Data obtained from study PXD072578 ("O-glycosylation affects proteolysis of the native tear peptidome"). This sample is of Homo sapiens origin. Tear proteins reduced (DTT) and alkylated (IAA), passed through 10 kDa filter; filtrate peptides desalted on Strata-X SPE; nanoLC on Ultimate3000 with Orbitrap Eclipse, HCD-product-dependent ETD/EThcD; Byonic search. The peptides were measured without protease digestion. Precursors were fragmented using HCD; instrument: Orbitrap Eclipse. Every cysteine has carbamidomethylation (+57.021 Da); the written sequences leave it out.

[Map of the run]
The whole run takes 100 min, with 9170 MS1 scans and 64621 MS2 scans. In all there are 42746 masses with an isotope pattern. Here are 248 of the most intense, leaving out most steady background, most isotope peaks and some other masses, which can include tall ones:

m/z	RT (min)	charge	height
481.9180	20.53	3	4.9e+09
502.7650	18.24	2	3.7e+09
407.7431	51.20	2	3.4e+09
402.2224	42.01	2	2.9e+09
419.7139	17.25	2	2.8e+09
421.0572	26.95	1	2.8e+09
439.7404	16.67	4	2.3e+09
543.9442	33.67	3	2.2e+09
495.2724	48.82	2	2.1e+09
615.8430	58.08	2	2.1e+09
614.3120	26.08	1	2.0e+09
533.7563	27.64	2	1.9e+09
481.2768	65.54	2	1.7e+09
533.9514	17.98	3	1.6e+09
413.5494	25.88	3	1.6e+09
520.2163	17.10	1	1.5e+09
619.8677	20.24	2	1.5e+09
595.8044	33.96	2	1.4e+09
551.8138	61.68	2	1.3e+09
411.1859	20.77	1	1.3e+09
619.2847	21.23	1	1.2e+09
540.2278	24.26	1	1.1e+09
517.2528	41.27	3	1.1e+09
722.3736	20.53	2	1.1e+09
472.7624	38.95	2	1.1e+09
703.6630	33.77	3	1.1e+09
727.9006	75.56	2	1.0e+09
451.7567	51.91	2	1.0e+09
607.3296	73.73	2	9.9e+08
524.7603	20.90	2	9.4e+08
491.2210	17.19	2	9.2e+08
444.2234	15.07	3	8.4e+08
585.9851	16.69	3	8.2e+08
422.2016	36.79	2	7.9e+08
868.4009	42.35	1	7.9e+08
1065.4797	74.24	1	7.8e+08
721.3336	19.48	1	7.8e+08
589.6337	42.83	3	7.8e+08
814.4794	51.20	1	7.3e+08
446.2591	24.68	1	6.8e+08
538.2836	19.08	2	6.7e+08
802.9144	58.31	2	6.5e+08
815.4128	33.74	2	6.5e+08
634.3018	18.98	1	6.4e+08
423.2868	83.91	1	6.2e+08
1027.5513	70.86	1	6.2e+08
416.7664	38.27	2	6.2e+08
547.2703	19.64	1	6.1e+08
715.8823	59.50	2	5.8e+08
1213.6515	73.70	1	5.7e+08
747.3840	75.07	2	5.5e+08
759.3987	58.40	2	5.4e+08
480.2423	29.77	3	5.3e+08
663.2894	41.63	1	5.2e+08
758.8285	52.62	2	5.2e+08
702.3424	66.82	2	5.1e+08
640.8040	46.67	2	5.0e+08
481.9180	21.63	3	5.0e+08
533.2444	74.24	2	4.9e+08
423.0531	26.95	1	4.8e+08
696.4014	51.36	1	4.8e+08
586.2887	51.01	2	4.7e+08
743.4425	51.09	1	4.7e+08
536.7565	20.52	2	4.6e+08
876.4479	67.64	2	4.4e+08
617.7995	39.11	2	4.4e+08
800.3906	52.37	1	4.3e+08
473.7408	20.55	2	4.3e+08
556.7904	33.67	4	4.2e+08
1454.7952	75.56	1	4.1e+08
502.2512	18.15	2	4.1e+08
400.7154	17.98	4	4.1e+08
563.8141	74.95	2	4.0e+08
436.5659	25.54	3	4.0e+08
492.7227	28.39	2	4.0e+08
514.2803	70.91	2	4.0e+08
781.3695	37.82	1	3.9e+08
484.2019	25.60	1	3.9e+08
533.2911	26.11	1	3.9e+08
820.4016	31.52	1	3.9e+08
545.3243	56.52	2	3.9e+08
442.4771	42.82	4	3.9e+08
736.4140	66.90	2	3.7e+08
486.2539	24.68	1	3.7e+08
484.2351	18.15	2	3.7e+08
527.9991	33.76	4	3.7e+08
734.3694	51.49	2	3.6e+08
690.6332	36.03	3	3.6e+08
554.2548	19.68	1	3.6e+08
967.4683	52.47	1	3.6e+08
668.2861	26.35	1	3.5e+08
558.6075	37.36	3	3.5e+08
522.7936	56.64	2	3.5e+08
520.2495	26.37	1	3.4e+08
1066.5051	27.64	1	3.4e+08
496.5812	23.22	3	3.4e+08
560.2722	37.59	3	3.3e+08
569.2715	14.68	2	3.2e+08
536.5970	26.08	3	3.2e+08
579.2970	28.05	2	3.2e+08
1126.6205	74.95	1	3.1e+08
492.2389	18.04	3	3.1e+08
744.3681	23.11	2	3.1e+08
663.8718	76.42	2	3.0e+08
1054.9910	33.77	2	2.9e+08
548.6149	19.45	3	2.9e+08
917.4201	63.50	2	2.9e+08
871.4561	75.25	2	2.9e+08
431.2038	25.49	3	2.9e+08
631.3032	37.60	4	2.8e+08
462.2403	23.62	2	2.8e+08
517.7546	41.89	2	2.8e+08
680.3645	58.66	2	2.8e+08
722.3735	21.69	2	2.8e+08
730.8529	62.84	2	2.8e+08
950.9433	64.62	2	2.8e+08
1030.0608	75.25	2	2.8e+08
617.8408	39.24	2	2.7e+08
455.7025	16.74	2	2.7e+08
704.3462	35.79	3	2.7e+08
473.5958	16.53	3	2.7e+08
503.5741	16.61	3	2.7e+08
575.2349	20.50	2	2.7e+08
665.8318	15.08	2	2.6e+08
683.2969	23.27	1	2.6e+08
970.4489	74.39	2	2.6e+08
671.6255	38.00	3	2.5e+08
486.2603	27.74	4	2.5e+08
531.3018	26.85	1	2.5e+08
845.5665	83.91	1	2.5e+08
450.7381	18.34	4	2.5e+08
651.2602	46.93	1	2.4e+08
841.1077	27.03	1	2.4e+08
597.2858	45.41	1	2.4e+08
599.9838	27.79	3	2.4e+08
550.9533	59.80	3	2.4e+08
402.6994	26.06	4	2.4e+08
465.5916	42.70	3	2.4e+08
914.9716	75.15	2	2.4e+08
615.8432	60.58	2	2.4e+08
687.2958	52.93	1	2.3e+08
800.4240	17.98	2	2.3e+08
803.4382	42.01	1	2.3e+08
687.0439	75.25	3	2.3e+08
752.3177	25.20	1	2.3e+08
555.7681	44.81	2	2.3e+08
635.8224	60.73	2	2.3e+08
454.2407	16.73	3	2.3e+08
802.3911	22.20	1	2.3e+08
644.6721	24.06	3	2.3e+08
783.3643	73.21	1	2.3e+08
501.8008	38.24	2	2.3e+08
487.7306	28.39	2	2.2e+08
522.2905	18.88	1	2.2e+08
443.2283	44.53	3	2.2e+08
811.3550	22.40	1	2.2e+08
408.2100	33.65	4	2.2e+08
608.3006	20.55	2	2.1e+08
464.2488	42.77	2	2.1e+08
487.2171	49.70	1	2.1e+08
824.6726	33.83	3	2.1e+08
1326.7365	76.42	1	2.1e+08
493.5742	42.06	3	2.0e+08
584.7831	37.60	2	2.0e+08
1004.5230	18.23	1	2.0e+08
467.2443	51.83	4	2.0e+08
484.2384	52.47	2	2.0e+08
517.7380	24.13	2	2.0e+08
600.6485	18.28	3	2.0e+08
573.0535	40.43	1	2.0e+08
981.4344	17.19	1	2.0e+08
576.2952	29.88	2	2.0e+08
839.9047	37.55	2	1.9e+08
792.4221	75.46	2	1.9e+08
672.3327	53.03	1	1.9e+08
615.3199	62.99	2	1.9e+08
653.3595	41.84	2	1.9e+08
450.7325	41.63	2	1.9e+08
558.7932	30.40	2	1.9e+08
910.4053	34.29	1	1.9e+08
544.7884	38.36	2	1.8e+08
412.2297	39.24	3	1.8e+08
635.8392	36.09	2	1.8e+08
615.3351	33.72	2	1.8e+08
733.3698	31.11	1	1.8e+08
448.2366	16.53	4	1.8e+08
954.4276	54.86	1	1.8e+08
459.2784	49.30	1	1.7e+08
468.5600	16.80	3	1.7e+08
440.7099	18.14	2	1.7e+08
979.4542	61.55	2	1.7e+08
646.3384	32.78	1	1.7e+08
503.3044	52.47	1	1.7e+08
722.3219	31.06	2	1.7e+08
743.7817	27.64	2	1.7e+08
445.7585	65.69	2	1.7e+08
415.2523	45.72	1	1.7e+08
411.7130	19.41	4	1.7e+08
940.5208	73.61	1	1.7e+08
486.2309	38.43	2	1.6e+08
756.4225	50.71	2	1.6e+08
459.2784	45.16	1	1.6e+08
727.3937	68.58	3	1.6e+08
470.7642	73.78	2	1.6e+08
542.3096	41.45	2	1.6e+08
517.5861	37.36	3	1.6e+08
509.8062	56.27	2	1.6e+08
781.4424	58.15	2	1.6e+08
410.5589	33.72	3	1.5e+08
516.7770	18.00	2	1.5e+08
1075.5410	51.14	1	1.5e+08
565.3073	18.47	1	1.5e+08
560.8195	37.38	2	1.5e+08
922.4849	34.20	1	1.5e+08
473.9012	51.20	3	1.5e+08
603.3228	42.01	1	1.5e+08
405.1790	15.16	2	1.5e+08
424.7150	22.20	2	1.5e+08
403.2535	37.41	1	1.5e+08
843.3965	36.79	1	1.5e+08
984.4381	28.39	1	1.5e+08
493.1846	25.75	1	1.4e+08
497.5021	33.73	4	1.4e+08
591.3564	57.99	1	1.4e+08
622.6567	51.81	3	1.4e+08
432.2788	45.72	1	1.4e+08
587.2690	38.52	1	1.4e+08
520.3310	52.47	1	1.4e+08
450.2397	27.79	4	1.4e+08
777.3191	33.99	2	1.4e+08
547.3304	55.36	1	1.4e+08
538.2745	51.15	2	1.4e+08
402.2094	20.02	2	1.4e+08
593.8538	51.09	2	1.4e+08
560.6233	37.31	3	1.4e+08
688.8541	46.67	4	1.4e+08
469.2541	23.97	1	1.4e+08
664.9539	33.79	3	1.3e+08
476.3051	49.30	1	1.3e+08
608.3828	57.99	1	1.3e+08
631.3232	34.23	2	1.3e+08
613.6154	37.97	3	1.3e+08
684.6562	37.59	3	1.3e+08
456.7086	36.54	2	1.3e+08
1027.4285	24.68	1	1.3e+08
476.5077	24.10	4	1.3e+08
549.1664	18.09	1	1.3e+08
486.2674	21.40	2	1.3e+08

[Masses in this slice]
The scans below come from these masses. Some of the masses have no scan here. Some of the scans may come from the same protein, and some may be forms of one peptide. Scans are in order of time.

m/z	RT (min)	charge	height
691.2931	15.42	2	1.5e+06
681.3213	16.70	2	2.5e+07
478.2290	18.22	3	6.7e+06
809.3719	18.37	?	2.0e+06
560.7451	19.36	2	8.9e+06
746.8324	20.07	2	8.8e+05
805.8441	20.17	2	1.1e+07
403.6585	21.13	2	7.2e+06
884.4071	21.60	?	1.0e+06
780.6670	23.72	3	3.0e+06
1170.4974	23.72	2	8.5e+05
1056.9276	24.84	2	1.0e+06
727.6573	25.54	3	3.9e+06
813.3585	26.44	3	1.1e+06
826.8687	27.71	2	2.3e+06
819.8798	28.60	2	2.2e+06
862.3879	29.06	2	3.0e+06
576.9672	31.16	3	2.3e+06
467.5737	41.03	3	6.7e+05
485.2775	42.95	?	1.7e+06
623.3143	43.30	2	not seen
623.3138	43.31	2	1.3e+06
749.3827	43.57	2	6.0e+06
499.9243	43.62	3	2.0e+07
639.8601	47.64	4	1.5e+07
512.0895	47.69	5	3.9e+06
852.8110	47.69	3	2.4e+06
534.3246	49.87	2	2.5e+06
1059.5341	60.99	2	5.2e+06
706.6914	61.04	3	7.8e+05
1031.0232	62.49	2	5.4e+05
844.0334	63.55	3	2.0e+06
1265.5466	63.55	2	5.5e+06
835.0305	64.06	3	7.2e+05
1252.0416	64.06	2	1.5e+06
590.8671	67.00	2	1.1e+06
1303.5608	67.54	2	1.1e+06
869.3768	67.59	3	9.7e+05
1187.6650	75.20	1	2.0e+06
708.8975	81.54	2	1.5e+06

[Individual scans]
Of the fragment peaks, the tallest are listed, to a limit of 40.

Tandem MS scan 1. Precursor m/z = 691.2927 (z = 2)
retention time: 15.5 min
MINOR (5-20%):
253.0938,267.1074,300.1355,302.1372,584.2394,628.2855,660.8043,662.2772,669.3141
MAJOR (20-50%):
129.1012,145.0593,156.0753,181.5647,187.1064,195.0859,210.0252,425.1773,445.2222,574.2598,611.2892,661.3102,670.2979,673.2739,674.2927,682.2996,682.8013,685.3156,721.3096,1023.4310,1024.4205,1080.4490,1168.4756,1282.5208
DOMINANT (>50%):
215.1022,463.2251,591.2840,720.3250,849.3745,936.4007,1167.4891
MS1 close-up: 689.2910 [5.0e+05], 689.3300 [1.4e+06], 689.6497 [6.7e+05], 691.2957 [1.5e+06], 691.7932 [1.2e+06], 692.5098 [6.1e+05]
Matched peaks:
145.0593: int. SG
187.1064: a2
215.1022: b2
302.1372: b3
445.2222: y5-18
463.2251: y5
574.2598: y6-17
584.2394: y12^2
591.2840: y6
682.2996: prec-18^2
682.8013: prec-18^2+i
720.3250: y7
849.3745: y8
936.4007: y9
1023.4310: y10
1080.4490: y11
1167.4891: y12
1282.5208: y13
Shortlist:
  VDSGSSEEQGGSSR (almost certain)
From: Polymeric immunoglobulin receptor (PIGR, P01833)

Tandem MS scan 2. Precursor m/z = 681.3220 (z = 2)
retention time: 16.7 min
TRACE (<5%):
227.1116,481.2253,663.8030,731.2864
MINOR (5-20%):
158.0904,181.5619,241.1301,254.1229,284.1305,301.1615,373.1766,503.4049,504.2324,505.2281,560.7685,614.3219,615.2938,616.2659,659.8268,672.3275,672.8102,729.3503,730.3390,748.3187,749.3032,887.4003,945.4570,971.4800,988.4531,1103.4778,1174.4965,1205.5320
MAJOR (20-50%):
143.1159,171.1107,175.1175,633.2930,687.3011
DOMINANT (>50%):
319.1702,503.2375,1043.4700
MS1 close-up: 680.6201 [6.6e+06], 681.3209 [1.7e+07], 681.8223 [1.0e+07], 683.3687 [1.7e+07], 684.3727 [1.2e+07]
Matched peaks:
143.1159: a2
158.0904: y1-17
171.1107: b2
175.1175: y1
301.1615: y3-18
319.1702: y3
503.2375: y9^2
505.2281: y5
614.3219: b6
616.2659: y6-17
633.2930: y6
672.8102: prec-17^2
729.3503: b7
731.2864: y7-17
748.3187: y7
887.4003: y8-17
988.4531: y9-17
1043.4700: b10
1103.4778: y10-17
1174.4965: y11-17
Shortlist:
  AVADTRDQADGSR (almost certain)
From: Polymeric immunoglobulin receptor (PIGR, P01833)

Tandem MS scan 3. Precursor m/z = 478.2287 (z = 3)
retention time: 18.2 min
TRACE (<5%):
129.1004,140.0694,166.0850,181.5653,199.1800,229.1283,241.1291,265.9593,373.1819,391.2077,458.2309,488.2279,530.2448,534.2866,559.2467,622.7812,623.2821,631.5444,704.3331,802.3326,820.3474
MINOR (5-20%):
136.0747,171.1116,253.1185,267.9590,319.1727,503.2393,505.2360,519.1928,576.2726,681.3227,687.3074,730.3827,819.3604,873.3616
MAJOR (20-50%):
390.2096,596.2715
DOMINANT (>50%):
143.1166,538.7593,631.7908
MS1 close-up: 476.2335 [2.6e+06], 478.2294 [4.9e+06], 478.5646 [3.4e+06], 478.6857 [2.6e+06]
Compared with scan 2, this peptide measures about 71.03 Da heavier. Recurring here: that scan's b2. Shifted by that mass, divided by the ion's charge: that scan's y3 to 390.2096 (y4 here), y5 to 576.2726 (y6 here), y6 to 704.3331 (y7 here), y7 to 819.3604 (y8 here), y9^2 to 538.7593 (y10^2 here).
Matched peaks:
143.1166: a2
171.1116: b2
229.1283: y2-17
253.1185: y5^2
373.1819: y4-17
390.2096: y4
458.2309: b5
488.2279: y9^2
505.2360: y5
530.2448: y10-17^2
538.7593: y10^2
559.2467: y6-17
576.2726: y6
596.2715: y11^2
622.7812: y12-18^2
623.2821: y12-17^2
631.7908: y12^2
681.3227: y13^2
687.3074: y7-17
704.3331: y7
802.3326: y8-17
819.3604: y8
Shortlist:
  AVADTRDQADGSRA (almost certain)
From: Polymeric immunoglobulin receptor (PIGR, P01833)

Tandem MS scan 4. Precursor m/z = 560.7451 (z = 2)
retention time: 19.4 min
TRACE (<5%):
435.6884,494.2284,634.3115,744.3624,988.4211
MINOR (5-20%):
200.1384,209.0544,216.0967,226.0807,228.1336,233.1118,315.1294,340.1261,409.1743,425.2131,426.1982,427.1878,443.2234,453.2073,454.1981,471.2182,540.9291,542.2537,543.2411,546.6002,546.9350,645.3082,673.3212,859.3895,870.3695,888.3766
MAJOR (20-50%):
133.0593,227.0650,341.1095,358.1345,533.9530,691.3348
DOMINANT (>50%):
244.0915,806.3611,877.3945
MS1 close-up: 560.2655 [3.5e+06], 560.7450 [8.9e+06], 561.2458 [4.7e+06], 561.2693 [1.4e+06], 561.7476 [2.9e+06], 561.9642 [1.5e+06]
Matched peaks:
216.0967: a2
226.0807: b2-18
227.0650: b2-17
233.1118: y2
244.0915: b2
315.1294: b3
435.6884: b9-18^2
494.2284: b10^2
634.3115: y6
673.3212: y7-18
691.3348: y7
806.3611: y8
859.3895: y9-18
870.3695: b9-18
877.3945: y9
888.3766: b9
988.4211: y10-17
Shortlist:
  DQADGSRASVD (almost certain)
From: Polymeric immunoglobulin receptor (PIGR, P01833)

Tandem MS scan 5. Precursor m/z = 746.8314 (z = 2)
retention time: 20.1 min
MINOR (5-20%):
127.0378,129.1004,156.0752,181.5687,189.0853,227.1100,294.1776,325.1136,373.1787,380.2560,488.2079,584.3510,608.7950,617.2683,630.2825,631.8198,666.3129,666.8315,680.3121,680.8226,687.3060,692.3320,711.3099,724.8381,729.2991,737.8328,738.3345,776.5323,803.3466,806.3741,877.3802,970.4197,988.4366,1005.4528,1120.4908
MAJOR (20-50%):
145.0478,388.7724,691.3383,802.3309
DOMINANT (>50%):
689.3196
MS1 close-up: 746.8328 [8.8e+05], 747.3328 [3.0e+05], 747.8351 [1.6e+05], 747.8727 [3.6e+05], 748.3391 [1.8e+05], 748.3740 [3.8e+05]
Against scan 4, the neutral mass is about 372.17 Da heavier. Shared peaks include scan 4's y7 and y8. Shifted by that mass, divided by the ion's charge: that scan's b3 to 687.3060 (b6 here), b10^2 to 680.3121 (b13^2 here).
Matched peaks:
189.0853: a2
373.1787: b3
488.2079: b4
630.2825: y12-17^2
680.3121: b13^2
687.3060: b6
689.3196: y13^2
691.3383: y7
737.8328: prec-18^2
738.3345: prec-17^2
802.3309: b7
806.3741: y8
988.4366: y10-17
1005.4528: y10
1120.4908: y11
Shortlist:
  DTRDQADGSRASVD (highly likely)
From: Polymeric immunoglobulin receptor (PIGR, P01833)

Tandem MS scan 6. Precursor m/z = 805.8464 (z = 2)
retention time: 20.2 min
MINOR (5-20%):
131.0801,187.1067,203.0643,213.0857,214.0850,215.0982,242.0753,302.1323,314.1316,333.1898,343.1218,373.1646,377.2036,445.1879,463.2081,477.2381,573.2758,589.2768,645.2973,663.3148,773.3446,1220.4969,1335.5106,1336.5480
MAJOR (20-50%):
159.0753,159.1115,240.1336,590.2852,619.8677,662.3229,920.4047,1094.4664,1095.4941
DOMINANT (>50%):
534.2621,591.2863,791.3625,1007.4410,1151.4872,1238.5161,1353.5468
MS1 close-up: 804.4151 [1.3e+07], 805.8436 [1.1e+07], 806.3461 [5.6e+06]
Matched peaks:
131.0801: a2
159.0753: b2
159.1115: int. SV-28
187.1067: int. SV
203.0643: int. DS
240.1336: b3-18
302.1323: int. SVD
333.1898: y3
373.1646: b4
477.2381: y5
534.2621: y6
645.2973: y7-17
662.3229: y7
773.3446: y8-18
791.3625: y8
920.4047: y9
1007.4410: y10
1094.4664: y11
1151.4872: y12
1220.4969: y13-18
1238.5161: y13
1336.5480: y14-17
1353.5468: y14
Shortlist:
  ASVDSGSSEEQGGSSRA (almost certain)
From: Polymeric immunoglobulin receptor (PIGR, P01833)

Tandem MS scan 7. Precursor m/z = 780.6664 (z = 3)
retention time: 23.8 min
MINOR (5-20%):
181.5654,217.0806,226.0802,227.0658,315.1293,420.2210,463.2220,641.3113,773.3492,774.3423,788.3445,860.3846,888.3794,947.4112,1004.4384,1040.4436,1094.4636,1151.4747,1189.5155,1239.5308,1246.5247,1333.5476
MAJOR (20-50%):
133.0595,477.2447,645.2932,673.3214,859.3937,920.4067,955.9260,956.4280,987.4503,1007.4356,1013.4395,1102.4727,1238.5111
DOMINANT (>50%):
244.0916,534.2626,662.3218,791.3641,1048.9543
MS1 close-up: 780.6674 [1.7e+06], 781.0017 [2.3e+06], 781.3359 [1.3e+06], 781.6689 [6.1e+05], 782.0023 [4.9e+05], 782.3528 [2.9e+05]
Relative to scan 6, this peptide measures about 729.30 Da heavier. Shared peaks include that scan's y5, y6, y7, y8, y9, y10, y11 and y13. Shifted by that mass: that scan's b2 to 888.3794 (b9 here), b4 to 1102.4727 (b11 here).
Matched peaks:
217.0806: int. SE
226.0802: b2-18
227.0658: b2-17
244.0916: b2
315.1293: b3
420.2210: y4
477.2447: y5
534.2626: y6
645.2932: y7-17
662.3218: y7
773.3492: y8-18
774.3423: y8-17
791.3641: y8
860.3846: a9
888.3794: b9
920.4067: y9
947.4112: y20-17^2
955.9260: y20^2
956.4280: y20^2+i
987.4503: b10
1004.4384: y21-18^2
1007.4356: y10
1013.4395: y21^2
1040.4436: y22-17^2
1048.9543: y22^2
1094.4636: y11
1102.4727: b11
1189.5155: b12
1238.5111: y13
1246.5247: b13
1333.5476: b14
Shortlist:
  DQADGSRASVDSGSSEEQGGSSRA (almost certain)
From: Polymeric immunoglobulin receptor (PIGR, P01833)

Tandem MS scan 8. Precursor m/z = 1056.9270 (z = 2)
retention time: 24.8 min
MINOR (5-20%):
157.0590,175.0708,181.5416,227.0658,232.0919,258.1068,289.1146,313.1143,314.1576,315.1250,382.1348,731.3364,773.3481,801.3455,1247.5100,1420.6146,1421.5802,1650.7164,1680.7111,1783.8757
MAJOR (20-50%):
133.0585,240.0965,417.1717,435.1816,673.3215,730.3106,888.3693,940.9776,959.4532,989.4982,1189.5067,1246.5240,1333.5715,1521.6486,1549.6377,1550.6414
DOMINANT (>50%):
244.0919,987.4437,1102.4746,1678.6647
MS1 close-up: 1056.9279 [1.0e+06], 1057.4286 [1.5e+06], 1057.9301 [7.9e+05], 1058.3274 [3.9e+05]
Against scan 7, the neutral mass is about 227.14 Da lighter. Shared peaks include scan 7's b2, b3, b9, b10, b11, b12, b13 and b14. Shifted by that mass: scan 7's y7 to 435.1816 (y5 here).
Matched peaks:
175.0708: y2-18
227.0658: b2-17
232.0919: y3-18
240.0965: int. EQ-18
244.0919: b2
258.1068: int. EQ
289.1146: y4-18
315.1250: b3
417.1717: y5-18
435.1816: y5
730.3106: b7
773.3481: a8
801.3455: b8
888.3693: b9
959.4532: a10
987.4437: b10
1102.4746: b11
1189.5067: b12
1246.5240: b13
1333.5715: b14
1521.6486: y16-18
1549.6377: b16
1550.6414: b16+i
1678.6647: b17
Shortlist:
  DQADGSRASVDSGSSEEQGGSS (almost certain)
From: Polymeric immunoglobulin receptor (PIGR, P01833)

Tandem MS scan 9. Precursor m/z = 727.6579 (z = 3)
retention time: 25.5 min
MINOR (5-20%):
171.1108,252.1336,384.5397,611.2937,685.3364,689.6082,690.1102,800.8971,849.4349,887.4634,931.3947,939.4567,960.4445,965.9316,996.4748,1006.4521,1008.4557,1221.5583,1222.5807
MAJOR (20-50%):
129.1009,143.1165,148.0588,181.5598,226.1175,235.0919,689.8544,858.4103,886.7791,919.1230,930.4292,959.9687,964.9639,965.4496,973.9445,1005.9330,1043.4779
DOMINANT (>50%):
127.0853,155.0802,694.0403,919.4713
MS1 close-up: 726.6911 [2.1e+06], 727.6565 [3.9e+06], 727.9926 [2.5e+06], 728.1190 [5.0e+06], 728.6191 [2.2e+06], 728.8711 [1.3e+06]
Matched peaks:
143.1165: a2
148.0588: y1
171.1108: b2
235.0919: y2
800.8971: b16^2
858.4103: b17^2
930.4292: b19^2
965.4496: b20-17^2
973.9445: b20^2
1005.9330: y20^2
1008.4557: b21-18^2
1043.4779: b10
Shortlist:
  AVADTRDQADGSRASVDSGSSE (highly likely)
From: Polymeric immunoglobulin receptor (PIGR, P01833)

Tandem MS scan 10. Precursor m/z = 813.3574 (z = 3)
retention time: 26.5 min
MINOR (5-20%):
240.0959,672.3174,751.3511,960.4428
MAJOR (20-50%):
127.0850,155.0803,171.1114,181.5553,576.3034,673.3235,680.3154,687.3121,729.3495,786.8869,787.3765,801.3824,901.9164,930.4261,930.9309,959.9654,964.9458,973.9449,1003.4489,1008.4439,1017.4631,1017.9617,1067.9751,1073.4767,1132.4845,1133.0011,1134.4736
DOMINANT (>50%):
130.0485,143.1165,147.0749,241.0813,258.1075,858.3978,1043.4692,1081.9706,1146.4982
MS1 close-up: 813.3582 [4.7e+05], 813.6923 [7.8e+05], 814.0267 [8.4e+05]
Compared with scan 9, this peptide measures about 257.10 Da heavier. The peaks in common include that scan's b2, b10, b17^2, b19^2 and b20^2. Moved by the same mass, divided by the ion's charge: scan 9's y20^2 to 1134.4736 (y22^2 here).
Matched peaks:
130.0485: y1-17
143.1165: a2
147.0749: y1
171.1114: b2
258.1075: y2-18
672.3174: b13^2
729.3495: b7
751.3511: b15^2
858.3978: b17^2
901.9164: b18^2
930.4261: b19^2
930.9309: b19^2+i
964.9458: b20-18^2
973.9449: b20^2
1008.4439: b21-18^2
1017.4631: b21^2
1017.9617: b21^2+i
1043.4692: b10
1073.4767: b22-17^2
1081.9706: b22^2
1134.4736: y22^2
1146.4982: b23^2
Shortlist:
  AVADTRDQADGSRASVDSGSSEEQ (almost certain)
From: Polymeric immunoglobulin receptor (PIGR, P01833)

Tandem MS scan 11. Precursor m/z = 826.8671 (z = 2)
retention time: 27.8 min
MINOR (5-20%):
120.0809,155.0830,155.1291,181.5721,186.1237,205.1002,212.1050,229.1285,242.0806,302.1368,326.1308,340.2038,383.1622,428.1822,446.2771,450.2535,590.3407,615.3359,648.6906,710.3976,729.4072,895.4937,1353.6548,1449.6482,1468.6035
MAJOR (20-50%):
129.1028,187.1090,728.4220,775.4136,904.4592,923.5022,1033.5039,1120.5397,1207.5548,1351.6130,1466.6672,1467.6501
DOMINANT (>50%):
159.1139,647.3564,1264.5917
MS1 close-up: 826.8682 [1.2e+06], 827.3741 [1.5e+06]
Relative to scan 1, the neutral mass is about 271.15 Da heavier. Moved by the same mass: that scan's y8 to 1120.5397 (y11 here), y9 to 1207.5548 (y12 here), y11 to 1351.6130 (y14 here).
Matched peaks:
159.1139: a2
187.1090: b2
302.1368: b3
428.1822: b5-18
446.2771: y4
590.3407: y6
647.3564: y7
775.4136: y8
904.4592: y9
1033.5039: y10
1120.5397: y11
1207.5548: y12
1264.5917: y13
1351.6130: y14
1449.6482: y15-17
1466.6672: y15
Shortlist:
  SVDSGSSEEQGGSSRAL (almost certain)
From: Polymeric immunoglobulin receptor (PIGR, P01833)

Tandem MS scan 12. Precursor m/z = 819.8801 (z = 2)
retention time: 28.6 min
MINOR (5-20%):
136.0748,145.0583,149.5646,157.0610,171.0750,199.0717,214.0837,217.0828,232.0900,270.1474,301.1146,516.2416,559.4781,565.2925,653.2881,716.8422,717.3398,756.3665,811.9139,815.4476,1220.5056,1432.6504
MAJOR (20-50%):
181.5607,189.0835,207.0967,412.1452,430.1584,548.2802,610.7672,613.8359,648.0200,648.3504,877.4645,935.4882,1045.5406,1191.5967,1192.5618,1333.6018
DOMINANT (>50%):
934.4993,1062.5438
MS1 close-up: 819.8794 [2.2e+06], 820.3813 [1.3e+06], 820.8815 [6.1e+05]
Matched peaks:
145.0583: b2
189.0835: y2-18
199.0717: int. SE-18
207.0967: y2
214.0837: b3-18
217.0828: int. SE
232.0900: b3
301.1146: b4-18
430.1584: b5-18
610.7672: b13^2
716.8422: b15^2
717.3398: b15^2+i
877.4645: y9
934.4993: y10
1045.5406: y11-17
1062.5438: y11
1191.5967: y12
1220.5056: b13
1333.6018: b14
1432.6504: b15
Shortlist:
  SGSSEEQGGSSRALVST (almost certain)
From: Polymeric immunoglobulin receptor (PIGR, P01833)

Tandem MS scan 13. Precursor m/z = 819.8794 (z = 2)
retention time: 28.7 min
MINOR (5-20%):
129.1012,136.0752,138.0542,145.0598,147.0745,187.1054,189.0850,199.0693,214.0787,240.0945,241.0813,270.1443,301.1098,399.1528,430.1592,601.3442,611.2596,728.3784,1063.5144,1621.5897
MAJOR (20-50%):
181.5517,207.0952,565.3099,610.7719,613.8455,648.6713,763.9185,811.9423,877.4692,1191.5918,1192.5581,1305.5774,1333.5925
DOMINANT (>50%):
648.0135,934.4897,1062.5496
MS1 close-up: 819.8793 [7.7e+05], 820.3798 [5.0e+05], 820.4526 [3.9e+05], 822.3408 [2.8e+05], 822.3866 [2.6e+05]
The same precursor as scan 12 and at about the same time. Shared peaks include scan 12's b2, b14, y2, y9, y10, y11 and y12.
Matched peaks:
145.0598: b2
187.1054: int. VS
189.0850: y2-18
207.0952: y2
214.0787: b3-18
301.1098: b4-18
430.1592: b5-18
877.4692: y9
934.4897: y10
1062.5496: y11
1191.5918: y12
1333.5925: b14
Shortlist:
  SGSSEEQGGSSRALVST (almost certain)
From: Polymeric immunoglobulin receptor (PIGR, P01833)

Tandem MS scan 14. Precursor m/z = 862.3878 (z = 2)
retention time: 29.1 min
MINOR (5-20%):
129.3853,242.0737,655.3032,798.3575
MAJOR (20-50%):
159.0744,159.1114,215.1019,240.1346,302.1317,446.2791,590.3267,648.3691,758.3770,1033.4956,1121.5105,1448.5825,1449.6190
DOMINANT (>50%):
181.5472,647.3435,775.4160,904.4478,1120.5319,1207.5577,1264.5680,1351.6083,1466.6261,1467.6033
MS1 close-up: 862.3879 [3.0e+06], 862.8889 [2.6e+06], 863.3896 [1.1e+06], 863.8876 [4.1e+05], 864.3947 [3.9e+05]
Compared with scan 11, the neutral mass is about 71.04 Da heavier. Shared peaks include scan 11's y7, y8, y9, y10, y11, y12, y13 and y14.
Matched peaks:
159.0744: b2
215.1019: int. VD
240.1346: b3-18
446.2791: y4
590.3267: y6
647.3435: y7
758.3770: y8-17
775.4160: y8
904.4478: y9
1033.4956: y10
1120.5319: y11
1207.5577: y12
1264.5680: y13
1351.6083: y14
1449.6190: y15-17
1466.6261: y15
Shortlist:
  ASVDSGSSEEQGGSSRAL (almost certain)
From: Polymeric immunoglobulin receptor (PIGR, P01833)

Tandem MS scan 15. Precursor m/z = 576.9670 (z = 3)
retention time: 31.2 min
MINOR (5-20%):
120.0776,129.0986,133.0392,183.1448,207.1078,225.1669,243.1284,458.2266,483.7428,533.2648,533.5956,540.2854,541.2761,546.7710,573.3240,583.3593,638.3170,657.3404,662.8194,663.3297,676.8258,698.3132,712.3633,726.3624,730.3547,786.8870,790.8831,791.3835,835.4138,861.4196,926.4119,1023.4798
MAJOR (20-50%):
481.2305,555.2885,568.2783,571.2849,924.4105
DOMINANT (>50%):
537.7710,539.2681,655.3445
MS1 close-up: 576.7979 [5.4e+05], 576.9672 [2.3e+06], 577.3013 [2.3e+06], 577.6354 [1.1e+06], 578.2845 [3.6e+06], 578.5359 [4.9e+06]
Matched peaks:
243.1284: y2-18
537.7710: y9^2
571.2849: prec-17^3
573.3240: y5
638.3170: b6-17
655.3445: b6
676.8258: b12-17^2
712.3633: b7
726.3624: b13-17^2
730.3547: y13^2
786.8870: y14^2
790.8831: b14-17^2
791.3835: b14-17^2+i
861.4196: y7
Shortlist:
  RLVNGDGRCQGRVEI (highly likely)
From: Scavenger receptor cysteine-rich domain-containing protein DMBT1 (DMBT1, Q9UGM3)

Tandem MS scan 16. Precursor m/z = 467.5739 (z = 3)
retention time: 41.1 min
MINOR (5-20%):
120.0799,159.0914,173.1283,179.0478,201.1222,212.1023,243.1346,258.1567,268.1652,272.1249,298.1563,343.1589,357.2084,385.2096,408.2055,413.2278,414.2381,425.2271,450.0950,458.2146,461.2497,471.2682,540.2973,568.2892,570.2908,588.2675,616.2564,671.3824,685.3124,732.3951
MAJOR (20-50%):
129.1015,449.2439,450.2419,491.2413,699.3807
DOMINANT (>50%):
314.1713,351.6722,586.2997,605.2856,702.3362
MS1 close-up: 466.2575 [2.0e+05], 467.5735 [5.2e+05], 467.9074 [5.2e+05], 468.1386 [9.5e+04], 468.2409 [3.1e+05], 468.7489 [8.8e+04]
Matched peaks:
159.0914: imm(W)
179.0478: y1
212.1023: int. PN
272.1249: int. VGD
298.1563: b2-17
343.1589: y6-17^2
351.6722: y6^2
385.2096: int. VGDL
408.2055: y7^2
425.2271: int. PNGR
471.2682: b4
491.2413: y4
568.2892: b5-18
586.2997: b5
588.2675: y5-17
605.2856: y5
685.3124: y6-17
699.3807: b6
702.3362: y6
Shortlist:
  KWVGDLPNGRVC (almost certain)
From: Mucin-like protein 1 (MUCL1, Q96DR8)

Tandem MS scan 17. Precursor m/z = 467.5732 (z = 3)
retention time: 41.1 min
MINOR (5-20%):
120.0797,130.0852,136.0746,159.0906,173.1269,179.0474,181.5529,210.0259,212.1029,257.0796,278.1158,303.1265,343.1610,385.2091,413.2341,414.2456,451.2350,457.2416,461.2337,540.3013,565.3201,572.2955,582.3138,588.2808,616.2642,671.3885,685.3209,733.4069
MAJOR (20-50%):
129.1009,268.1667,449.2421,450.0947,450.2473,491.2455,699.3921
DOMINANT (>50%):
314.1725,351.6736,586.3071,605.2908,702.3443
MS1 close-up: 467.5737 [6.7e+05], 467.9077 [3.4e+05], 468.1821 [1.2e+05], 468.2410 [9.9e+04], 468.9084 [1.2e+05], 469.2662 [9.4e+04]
Same precursor as scan 16 and at about the same time. The peaks in common include that scan's b5, b6, y1, y4, y5, y6 and y6^2.
Matched peaks:
159.0906: imm(W)
179.0474: y1
278.1158: y2
343.1610: y6-17^2
351.6736: y6^2
491.2455: y4
586.3071: b5
605.2908: y5
685.3209: y6-17
699.3921: b6
702.3443: y6
Shortlist:
  KWVGDLPNGRVC (almost certain)
From: Mucin-like protein 1 (MUCL1, Q96DR8)

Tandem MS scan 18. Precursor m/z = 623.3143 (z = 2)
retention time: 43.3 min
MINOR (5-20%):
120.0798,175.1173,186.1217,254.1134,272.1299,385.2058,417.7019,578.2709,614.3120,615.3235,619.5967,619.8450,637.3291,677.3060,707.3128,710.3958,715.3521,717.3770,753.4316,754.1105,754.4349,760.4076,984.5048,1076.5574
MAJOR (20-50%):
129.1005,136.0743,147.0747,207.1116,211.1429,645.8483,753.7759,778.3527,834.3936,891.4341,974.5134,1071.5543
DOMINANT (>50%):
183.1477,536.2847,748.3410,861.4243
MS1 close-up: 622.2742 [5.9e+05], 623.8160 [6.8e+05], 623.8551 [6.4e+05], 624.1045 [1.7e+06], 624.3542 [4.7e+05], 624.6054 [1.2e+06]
Matched peaks:
147.0747: y2
183.1477: int. PL-28
211.1429: int. PL
254.1134: b3-18
385.2058: b4
536.2847: y10^2
614.3120: prec-18^2
677.3060: y6
748.3410: y7
861.4243: y8
974.5134: y9
1071.5543: y10
Shortlist:
  SSPLIARVCDGA (almost certain)
From: Scavenger receptor cysteine-rich domain-containing protein DMBT1 (DMBT1, Q9UGM3)
Likely co-fragmented peptide: AYEKRVLITKTLGKIAEKCDR (4+, m/z 623.85): y1 175.1173, y4 578.2709, y5 707.3128, y6 778.3527, y7 891.4341, y9 1076.5574

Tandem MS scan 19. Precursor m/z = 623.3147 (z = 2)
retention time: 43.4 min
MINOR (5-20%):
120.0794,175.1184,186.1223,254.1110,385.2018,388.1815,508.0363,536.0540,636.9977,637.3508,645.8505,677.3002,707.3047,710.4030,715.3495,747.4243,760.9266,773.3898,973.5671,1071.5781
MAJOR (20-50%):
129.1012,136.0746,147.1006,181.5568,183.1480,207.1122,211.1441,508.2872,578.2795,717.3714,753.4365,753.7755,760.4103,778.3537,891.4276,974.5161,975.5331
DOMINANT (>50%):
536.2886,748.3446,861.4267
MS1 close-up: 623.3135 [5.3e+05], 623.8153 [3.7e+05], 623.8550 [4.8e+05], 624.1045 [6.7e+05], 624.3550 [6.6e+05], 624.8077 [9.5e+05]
Same precursor as scan 18 and at about the same time. The peaks in common include that scan's b4, y6, y7, y8, y9, y10 and y10^2.
Matched peaks:
254.1110: b3-18
385.2018: b4
536.2886: y10^2
677.3002: y6
748.3446: y7
861.4267: y8
974.5161: y9
1071.5781: y10
Shortlist:
  SSPLIARVCDGA (highly likely)
From: Scavenger receptor cysteine-rich domain-containing protein DMBT1 (DMBT1, Q9UGM3)

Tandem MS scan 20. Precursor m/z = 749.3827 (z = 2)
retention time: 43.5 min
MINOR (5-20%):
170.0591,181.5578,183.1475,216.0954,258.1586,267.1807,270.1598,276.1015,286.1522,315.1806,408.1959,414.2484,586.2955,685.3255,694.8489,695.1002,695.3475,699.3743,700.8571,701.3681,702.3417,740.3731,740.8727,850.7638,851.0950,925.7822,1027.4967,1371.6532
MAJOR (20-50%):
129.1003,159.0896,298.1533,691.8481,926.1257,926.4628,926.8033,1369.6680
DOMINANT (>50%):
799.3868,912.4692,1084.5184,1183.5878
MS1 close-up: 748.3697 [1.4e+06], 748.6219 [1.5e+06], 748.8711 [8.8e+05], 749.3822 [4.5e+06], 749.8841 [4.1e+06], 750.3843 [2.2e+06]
Against scan 16, the neutral mass is about 97.05 Da heavier. Recurring here: scan 16's b5 and b6. Shifted by that mass: scan 16's y1 to 276.1015 (y2 here), y5 to 702.3417 (y6 here), y6 to 799.3868 (y7 here).
Matched peaks:
159.0896: imm(W)
258.1586: int. WV-28
276.1015: y2
286.1522: int. WV
298.1533: b2-17
315.1806: b2
414.2484: b3
586.2955: b5
691.8481: b12^2
699.3743: b6
702.3417: y6
740.3731: prec-18^2
740.8727: prec-17^2
799.3868: y7
912.4692: y8
1027.4967: y9
1084.5184: y10
1183.5878: y11
1369.6680: y12
Shortlist:
  KWVGDLPNGRVCP (almost certain)
From: Mucin-like protein 1 (MUCL1, Q96DR8)

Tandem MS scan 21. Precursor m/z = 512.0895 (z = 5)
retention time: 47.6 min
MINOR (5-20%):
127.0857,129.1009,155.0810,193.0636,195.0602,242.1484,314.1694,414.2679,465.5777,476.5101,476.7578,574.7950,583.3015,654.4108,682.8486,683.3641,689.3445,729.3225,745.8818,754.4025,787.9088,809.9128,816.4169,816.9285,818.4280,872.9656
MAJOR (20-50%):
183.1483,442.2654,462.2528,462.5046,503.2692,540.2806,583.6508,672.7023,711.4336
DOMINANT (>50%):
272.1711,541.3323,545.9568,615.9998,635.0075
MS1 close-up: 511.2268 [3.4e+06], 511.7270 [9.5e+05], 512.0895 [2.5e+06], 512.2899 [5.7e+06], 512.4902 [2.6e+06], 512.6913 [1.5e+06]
Matched peaks:
127.0857: int. GP-28
155.0810: int. GP
242.1484: int. IQ
272.1711: y2
314.1694: int. VDV
414.2679: a4
442.2654: b4
465.5777: y11^3
503.2692: y12^3
541.3323: b5
545.9568: y13^3
574.7950: y9-17^2
583.3015: y9^2
583.6508: y14^3
615.9998: y15^3
635.0075: y16^3
654.4108: b6
672.7023: y17^3
689.3445: y11-17^2
711.4336: b7
745.8818: y12-17^2
754.4025: y12^2
809.9128: y13-17^2
818.4280: y13^2
Shortlist:
  KVDVVLGPIQLQTPPRREEEPR (highly likely)
From: Scavenger receptor cysteine-rich domain-containing protein DMBT1 (DMBT1, Q9UGM3)

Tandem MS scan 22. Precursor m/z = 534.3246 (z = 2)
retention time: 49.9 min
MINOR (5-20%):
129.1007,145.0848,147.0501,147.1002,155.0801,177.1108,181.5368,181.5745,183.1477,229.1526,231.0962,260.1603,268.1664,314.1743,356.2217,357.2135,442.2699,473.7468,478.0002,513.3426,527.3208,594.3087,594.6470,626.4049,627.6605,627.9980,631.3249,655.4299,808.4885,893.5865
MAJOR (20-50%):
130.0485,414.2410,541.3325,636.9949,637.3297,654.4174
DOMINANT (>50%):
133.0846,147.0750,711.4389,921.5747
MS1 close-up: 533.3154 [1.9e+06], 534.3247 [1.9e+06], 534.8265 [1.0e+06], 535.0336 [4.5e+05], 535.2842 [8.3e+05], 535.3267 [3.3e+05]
Against scan 21, this peptide measures about 1488.78 Da lighter. Shared peaks include that scan's b4, b5, b6 and b7.
Matched peaks:
130.0485: y1-17
147.0750: y1
155.0801: int. GP
260.1603: y2
268.1664: int. LGP
356.2217: b7^2
357.2135: y3
414.2410: y4
442.2699: b4
513.3426: a5
527.3208: y5
541.3325: b5
654.4174: b6
711.4389: b7
808.4885: b8
893.5865: a9
921.5747: b9
Shortlist:
  KVDVVLGPIQ (almost certain)
From: Scavenger receptor cysteine-rich domain-containing protein DMBT1 (DMBT1, Q9UGM3)

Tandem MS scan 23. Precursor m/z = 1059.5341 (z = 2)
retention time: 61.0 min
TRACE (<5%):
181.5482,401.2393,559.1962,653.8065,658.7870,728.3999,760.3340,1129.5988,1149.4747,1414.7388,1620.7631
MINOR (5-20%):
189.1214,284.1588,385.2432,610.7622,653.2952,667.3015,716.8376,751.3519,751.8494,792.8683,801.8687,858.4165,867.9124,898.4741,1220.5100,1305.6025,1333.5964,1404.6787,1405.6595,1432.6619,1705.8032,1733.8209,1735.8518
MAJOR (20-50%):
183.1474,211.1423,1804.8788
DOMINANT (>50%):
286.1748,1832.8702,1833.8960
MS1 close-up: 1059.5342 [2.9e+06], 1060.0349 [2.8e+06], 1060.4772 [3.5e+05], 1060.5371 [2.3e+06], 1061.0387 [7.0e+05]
Against scan 12, the neutral mass is about 479.31 Da heavier. Shared peaks include scan 12's b13, b13^2, b14, b15 and b15^2.
Matched peaks:
183.1474: int. PL-28
189.1214: y2
211.1423: int. PL
286.1748: y3
385.2432: y4
401.2393: int. LVST
559.1962: b6-18
610.7622: b13^2
658.7870: b14-17^2
667.3015: b14^2
716.8376: b15^2
751.3519: b16-18^2
751.8494: b16-18^2+i
801.8687: b17-18^2
858.4165: b18-18^2
1149.4747: b12
1220.5100: b13
1305.6025: a14
1333.5964: b14
1432.6619: b15
1733.8209: b18
1832.8702: b19
Shortlist:
  SGSSEEQGGSSRALVSTLVPLG (highly likely)
From: Polymeric immunoglobulin receptor (PIGR, P01833)

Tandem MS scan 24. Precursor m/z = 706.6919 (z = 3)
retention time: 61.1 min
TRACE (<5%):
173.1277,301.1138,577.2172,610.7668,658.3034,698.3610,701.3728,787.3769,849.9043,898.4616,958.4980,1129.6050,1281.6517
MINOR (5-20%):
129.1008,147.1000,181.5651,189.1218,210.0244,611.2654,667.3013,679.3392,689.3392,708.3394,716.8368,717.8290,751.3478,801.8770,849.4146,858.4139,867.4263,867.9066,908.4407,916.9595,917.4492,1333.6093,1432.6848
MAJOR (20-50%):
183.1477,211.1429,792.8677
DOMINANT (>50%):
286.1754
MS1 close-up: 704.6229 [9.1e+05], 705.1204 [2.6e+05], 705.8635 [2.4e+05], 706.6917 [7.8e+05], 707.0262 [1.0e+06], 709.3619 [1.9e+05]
Same neutral mass as scan 23, in a different charge state and at about the same time. Shared peaks include that scan's b13^2, b14, b14^2, b15, b15^2, y2 and y3.
Matched peaks:
189.1218: y2
286.1754: y3
301.1138: b4-18
577.2172: b6
610.7668: b13^2
611.2654: b13^2+i
658.3034: b14-18^2
667.3013: b14^2
708.3394: b15-17^2
716.8368: b15^2
751.3478: b16-18^2
801.8770: b17-18^2
858.4139: b18-18^2
867.4263: b18^2
908.4407: b19-17^2
916.9595: b19^2
1333.6093: b14
1432.6848: b15
Shortlist:
  SGSSEEQGGSSRALVSTLVPLG (highly likely)
From: Polymeric immunoglobulin receptor (PIGR, P01833)

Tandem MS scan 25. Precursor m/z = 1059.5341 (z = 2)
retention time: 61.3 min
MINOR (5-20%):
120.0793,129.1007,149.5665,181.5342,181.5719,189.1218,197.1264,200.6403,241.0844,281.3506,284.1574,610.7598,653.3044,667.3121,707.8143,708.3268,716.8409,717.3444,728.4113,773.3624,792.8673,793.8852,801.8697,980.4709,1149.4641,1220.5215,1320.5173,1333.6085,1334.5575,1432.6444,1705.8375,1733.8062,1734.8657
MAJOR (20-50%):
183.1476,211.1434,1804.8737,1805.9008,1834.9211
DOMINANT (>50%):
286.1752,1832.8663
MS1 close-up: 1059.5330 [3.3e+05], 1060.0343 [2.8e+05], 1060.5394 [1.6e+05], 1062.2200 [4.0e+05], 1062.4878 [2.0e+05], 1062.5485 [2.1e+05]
Same precursor as scan 23 and at about the same time. Recurring here: that scan's b14, b14^2, b15, b15^2, b18, b19, y2 and y3.
Matched peaks:
183.1476: int. PL-28
189.1218: y2
197.1264: int. VP
211.1434: int. PL
286.1752: y3
610.7598: b13^2
667.3121: b14^2
708.3268: b15-17^2
716.8409: b15^2
717.3444: b15^2+i
801.8697: b17-18^2
1149.4641: b12
1220.5215: b13
1333.6085: b14
1432.6444: b15
1705.8375: a18
1733.8062: b18
1832.8663: b19
Shortlist:
  SGSSEEQGGSSRALVSTLVPLG (highly likely)
From: Polymeric immunoglobulin receptor (PIGR, P01833)

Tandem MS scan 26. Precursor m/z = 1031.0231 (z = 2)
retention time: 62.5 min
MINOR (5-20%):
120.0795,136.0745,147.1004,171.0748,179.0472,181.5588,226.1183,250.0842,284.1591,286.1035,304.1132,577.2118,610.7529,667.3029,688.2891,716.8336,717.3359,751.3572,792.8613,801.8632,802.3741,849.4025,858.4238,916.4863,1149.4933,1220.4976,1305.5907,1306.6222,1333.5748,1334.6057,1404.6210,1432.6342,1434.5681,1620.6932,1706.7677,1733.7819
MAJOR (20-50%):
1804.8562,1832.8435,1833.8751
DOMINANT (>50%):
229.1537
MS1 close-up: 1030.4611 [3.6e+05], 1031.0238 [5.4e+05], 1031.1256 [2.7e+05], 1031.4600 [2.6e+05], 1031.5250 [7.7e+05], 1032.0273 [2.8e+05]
Compared with scan 23, the neutral mass is about 57.02 Da lighter. The peaks in common include that scan's b12, b13, b13^2, b14, b14^2 and b15^2. Moved by the same mass: scan 23's y3 to 229.1537 (y2 here).
Matched peaks:
229.1537: y2
286.1035: int. SSE-18
304.1132: int. SSE
577.2118: b6
610.7529: b13^2
667.3029: b14^2
716.8336: b15^2
717.3359: b15^2+i
751.3572: b16-18^2
801.8632: b17-18^2
802.3741: b17-17^2
858.4238: b18-18^2
1149.4933: b12
1220.4976: b13
1305.5907: a14
1333.5748: b14
Shortlist:
  SGSSEEQGGSSRALVSTLVPL (highly likely)
From: Polymeric immunoglobulin receptor (PIGR, P01833)

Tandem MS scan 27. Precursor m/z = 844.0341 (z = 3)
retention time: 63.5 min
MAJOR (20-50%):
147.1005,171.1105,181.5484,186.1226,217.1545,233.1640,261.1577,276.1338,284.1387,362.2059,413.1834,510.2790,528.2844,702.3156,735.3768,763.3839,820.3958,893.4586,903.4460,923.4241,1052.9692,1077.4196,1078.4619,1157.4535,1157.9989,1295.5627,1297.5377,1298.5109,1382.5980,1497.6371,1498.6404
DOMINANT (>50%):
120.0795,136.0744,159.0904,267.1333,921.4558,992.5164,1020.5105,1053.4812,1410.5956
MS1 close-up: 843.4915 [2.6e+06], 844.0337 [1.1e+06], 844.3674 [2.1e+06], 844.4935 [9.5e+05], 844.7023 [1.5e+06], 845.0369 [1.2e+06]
Matched peaks:
136.0744: imm(Y)
159.0904: imm(W)
217.1545: y2
763.3839: b6
820.3958: b7
893.4586: a8
903.4460: b8-18
921.4558: b8
992.5164: a9
1020.5105: b9
1157.4535: b20^2
1295.5627: b11
1382.5980: a12
1410.5956: b12
1497.6371: b13
1498.6404: b13+i
Shortlist:
  LYRGSWGTVCDDSWDTNDANVV (highly likely)
From: Scavenger receptor cysteine-rich domain-containing protein DMBT1 (DMBT1, Q9UGM3)

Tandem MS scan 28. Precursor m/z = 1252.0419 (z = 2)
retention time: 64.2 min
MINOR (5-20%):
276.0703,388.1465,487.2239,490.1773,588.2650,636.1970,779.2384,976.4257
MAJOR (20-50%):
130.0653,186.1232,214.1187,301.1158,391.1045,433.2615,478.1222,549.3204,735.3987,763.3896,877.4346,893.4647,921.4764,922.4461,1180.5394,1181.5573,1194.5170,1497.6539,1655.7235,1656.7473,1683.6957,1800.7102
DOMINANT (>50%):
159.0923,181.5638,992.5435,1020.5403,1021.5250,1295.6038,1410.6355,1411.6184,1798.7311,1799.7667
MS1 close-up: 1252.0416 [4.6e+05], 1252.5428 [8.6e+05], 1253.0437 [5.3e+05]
Matched peaks:
159.0923: imm(W)
301.1158: int. DAN
388.1465: int. SDAN
433.2615: b3
735.3987: a6
763.3896: b6
893.4647: a8
921.4764: b8
992.5435: a9
1020.5403: b9
1180.5394: b10
1295.6038: b11
1410.6355: b12
1497.6539: b13
1683.6957: b14
1798.7311: b15
Shortlist:
  LYRGSWGTVCDDSWDTSDANVV (highly likely)
From: Scavenger receptor cysteine-rich domain-containing protein DMBT1 (DMBT1, Q9UGM3)

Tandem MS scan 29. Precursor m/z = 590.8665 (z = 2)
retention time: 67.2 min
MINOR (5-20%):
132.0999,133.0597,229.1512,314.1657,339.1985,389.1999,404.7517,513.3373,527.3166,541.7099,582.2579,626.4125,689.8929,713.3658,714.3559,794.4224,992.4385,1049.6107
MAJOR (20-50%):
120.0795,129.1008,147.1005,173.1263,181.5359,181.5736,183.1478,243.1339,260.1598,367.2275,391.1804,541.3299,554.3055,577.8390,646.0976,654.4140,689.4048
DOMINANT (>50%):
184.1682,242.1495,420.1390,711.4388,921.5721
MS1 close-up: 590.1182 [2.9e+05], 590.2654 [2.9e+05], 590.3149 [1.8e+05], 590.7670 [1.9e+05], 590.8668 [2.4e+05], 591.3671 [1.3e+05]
Compared with scan 22, this peptide measures about 113.08 Da heavier. The peaks in common include that scan's b5, b6, b7 and b9. Moved by the same mass: that scan's y1 to 260.1598 (y2 here), y4 to 527.3166 (y5 here).
Matched peaks:
132.0999: y1
242.1495: y2-18
243.1339: y2-17
260.1598: y2
339.1985: int. PIQ
404.7517: b8^2
513.3373: a5
527.3166: y5
541.3299: b5
654.4140: b6
711.4388: b7
921.5721: b9
Shortlist:
  KVDVVLGPIQL (almost certain)
From: Scavenger receptor cysteine-rich domain-containing protein DMBT1 (DMBT1, Q9UGM3)

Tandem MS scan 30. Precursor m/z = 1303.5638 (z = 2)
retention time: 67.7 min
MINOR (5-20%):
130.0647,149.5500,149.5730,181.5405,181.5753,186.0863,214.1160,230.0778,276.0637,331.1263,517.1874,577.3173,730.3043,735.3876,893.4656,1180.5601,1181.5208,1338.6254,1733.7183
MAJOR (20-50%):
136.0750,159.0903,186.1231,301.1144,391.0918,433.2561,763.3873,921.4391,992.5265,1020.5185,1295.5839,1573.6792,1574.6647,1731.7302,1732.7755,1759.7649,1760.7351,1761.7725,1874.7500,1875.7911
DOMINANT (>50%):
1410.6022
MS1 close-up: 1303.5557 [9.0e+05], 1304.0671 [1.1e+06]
Matched peaks:
136.0750: imm(Y)
159.0903: imm(W)
186.0863: int. AN
230.0778: int. ND
276.0637: int. CD
301.1144: int. NDA
331.1263: int. DTN
391.0918: int. CDD
433.2561: b3
577.3173: b5
763.3873: b6
992.5265: a9
1020.5185: b9
1180.5601: b10
1295.5839: b11
1410.6022: b12
1573.6792: b13
1759.7649: b14
1874.7500: b15
Shortlist:
  LYRGSWGTVCDDYWDTNDANVV (highly likely)
From: Scavenger receptor cysteine-rich domain-containing protein DMBT1 (DMBT1, Q9UGM3)

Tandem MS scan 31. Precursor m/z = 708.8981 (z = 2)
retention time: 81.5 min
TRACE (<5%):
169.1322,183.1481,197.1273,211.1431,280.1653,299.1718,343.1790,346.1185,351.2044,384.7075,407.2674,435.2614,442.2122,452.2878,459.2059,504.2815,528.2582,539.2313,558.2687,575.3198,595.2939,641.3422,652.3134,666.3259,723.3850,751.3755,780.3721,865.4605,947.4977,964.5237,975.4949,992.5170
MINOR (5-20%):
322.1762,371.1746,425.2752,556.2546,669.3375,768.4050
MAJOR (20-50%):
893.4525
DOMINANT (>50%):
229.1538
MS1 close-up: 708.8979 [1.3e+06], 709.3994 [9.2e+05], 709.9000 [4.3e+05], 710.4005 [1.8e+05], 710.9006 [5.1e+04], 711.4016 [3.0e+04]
Matched peaks:
197.1273: a2
211.1431: y2-18
229.1538: y2
299.1718: int. ANL
322.1762: b3
346.1185: int. CAN
371.1746: int. PLC
407.2674: y4-18
425.2752: y4
435.2614: b4
442.2122: int. PLCA
556.2546: int. PLCAN
595.2939: b5
666.3259: b6
669.3375: int. PLCANL
780.3721: b7
865.4605: a8
893.4525: b8
964.5237: a9
975.4949: b9-17
992.5170: b9
Shortlist:
  [Gln->pyro-Glu]-QIPLCANLVPVPI (almost certain)
From: Alpha-1-acid glycoprotein 2 (ORM2, P19652) (or a close relative)

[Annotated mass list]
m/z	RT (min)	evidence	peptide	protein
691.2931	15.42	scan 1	VDSGSSEEQGGSSR	PIGR
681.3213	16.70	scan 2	AVADTRDQADGSR	PIGR
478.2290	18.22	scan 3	AVADTRDQADGSRA	PIGR
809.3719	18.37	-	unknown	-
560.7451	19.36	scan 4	DQADGSRASVD	PIGR
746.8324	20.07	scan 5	DTRDQADGSRASVD	PIGR
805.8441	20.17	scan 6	ASVDSGSSEEQGGSSRA	PIGR
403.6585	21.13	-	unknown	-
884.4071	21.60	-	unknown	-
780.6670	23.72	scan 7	DQADGSRASVDSGSSEEQGGSSRA	PIGR
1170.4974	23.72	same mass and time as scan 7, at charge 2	DQADGSRASVDSGSSEEQGGSSRA	PIGR
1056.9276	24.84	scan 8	DQADGSRASVDSGSSEEQGGSS	PIGR
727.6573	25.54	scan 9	AVADTRDQADGSRASVDSGSSE	PIGR
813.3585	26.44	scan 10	AVADTRDQADGSRASVDSGSSEEQ	PIGR
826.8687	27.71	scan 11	SVDSGSSEEQGGSSRAL	PIGR
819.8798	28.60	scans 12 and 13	SGSSEEQGGSSRALVST	PIGR
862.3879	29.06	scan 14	ASVDSGSSEEQGGSSRAL	PIGR
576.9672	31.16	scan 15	RLVNGDGRCQGRVEI	DMBT1
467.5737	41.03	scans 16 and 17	KWVGDLPNGRVC	MUCL1
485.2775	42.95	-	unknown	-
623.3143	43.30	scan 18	SSPLIARVCDGA	DMBT1
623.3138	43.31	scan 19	SSPLIARVCDGA	DMBT1
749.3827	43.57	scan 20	KWVGDLPNGRVCP	MUCL1
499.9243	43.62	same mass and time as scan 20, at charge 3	KWVGDLPNGRVCP	MUCL1
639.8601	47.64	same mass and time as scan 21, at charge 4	KVDVVLGPIQLQTPPRREEEPR	DMBT1
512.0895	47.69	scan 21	KVDVVLGPIQLQTPPRREEEPR	DMBT1
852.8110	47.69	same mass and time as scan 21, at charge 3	KVDVVLGPIQLQTPPRREEEPR	DMBT1
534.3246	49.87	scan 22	KVDVVLGPIQ	DMBT1
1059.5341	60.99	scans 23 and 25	SGSSEEQGGSSRALVSTLVPLG	PIGR
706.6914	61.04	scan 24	SGSSEEQGGSSRALVSTLVPLG	PIGR
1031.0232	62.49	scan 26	SGSSEEQGGSSRALVSTLVPL	PIGR
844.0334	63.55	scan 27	LYRGSWGTVCDDSWDTNDANVV	DMBT1
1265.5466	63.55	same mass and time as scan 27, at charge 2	LYRGSWGTVCDDSWDTNDANVV	DMBT1
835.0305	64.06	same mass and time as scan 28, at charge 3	LYRGSWGTVCDDSWDTSDANVV	DMBT1
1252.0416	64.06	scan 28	LYRGSWGTVCDDSWDTSDANVV	DMBT1
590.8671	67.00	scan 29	KVDVVLGPIQL	DMBT1
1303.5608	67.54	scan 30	LYRGSWGTVCDDYWDTNDANVV	DMBT1
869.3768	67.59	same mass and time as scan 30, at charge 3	LYRGSWGTVCDDYWDTNDANVV	DMBT1
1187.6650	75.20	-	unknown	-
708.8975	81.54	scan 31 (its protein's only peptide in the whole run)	[Gln->pyro-Glu]-QIPLCANLVPVPI	ORM2 (or a close relative) (rests on one peptide)

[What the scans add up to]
- Scans 1, 2, 3, 4, 5, 6, 7, 8, 9, 10, 11, 12, 13, 14, 23, 24, 25 and 26: 15 peptides of Polymeric immunoglobulin receptor (PIGR, P01833). These scans cover residues 610-648 of its 764 residues.
- Scans 15, 18, 19, 21, 22, 27, 28, 29 and 30: 8 peptides of Scavenger receptor cysteine-rich domain-containing protein DMBT1 (DMBT1, Q9UGM3). These scans cover residues 103-139, 250-271, 379-400, 2073-2084 and 2392-2413 of its 2413 residues.
- Scans 16, 17 and 20: 2 peptides of Mucin-like protein 1 (MUCL1, Q96DR8). These scans cover residues 78-90 of its 90 residues.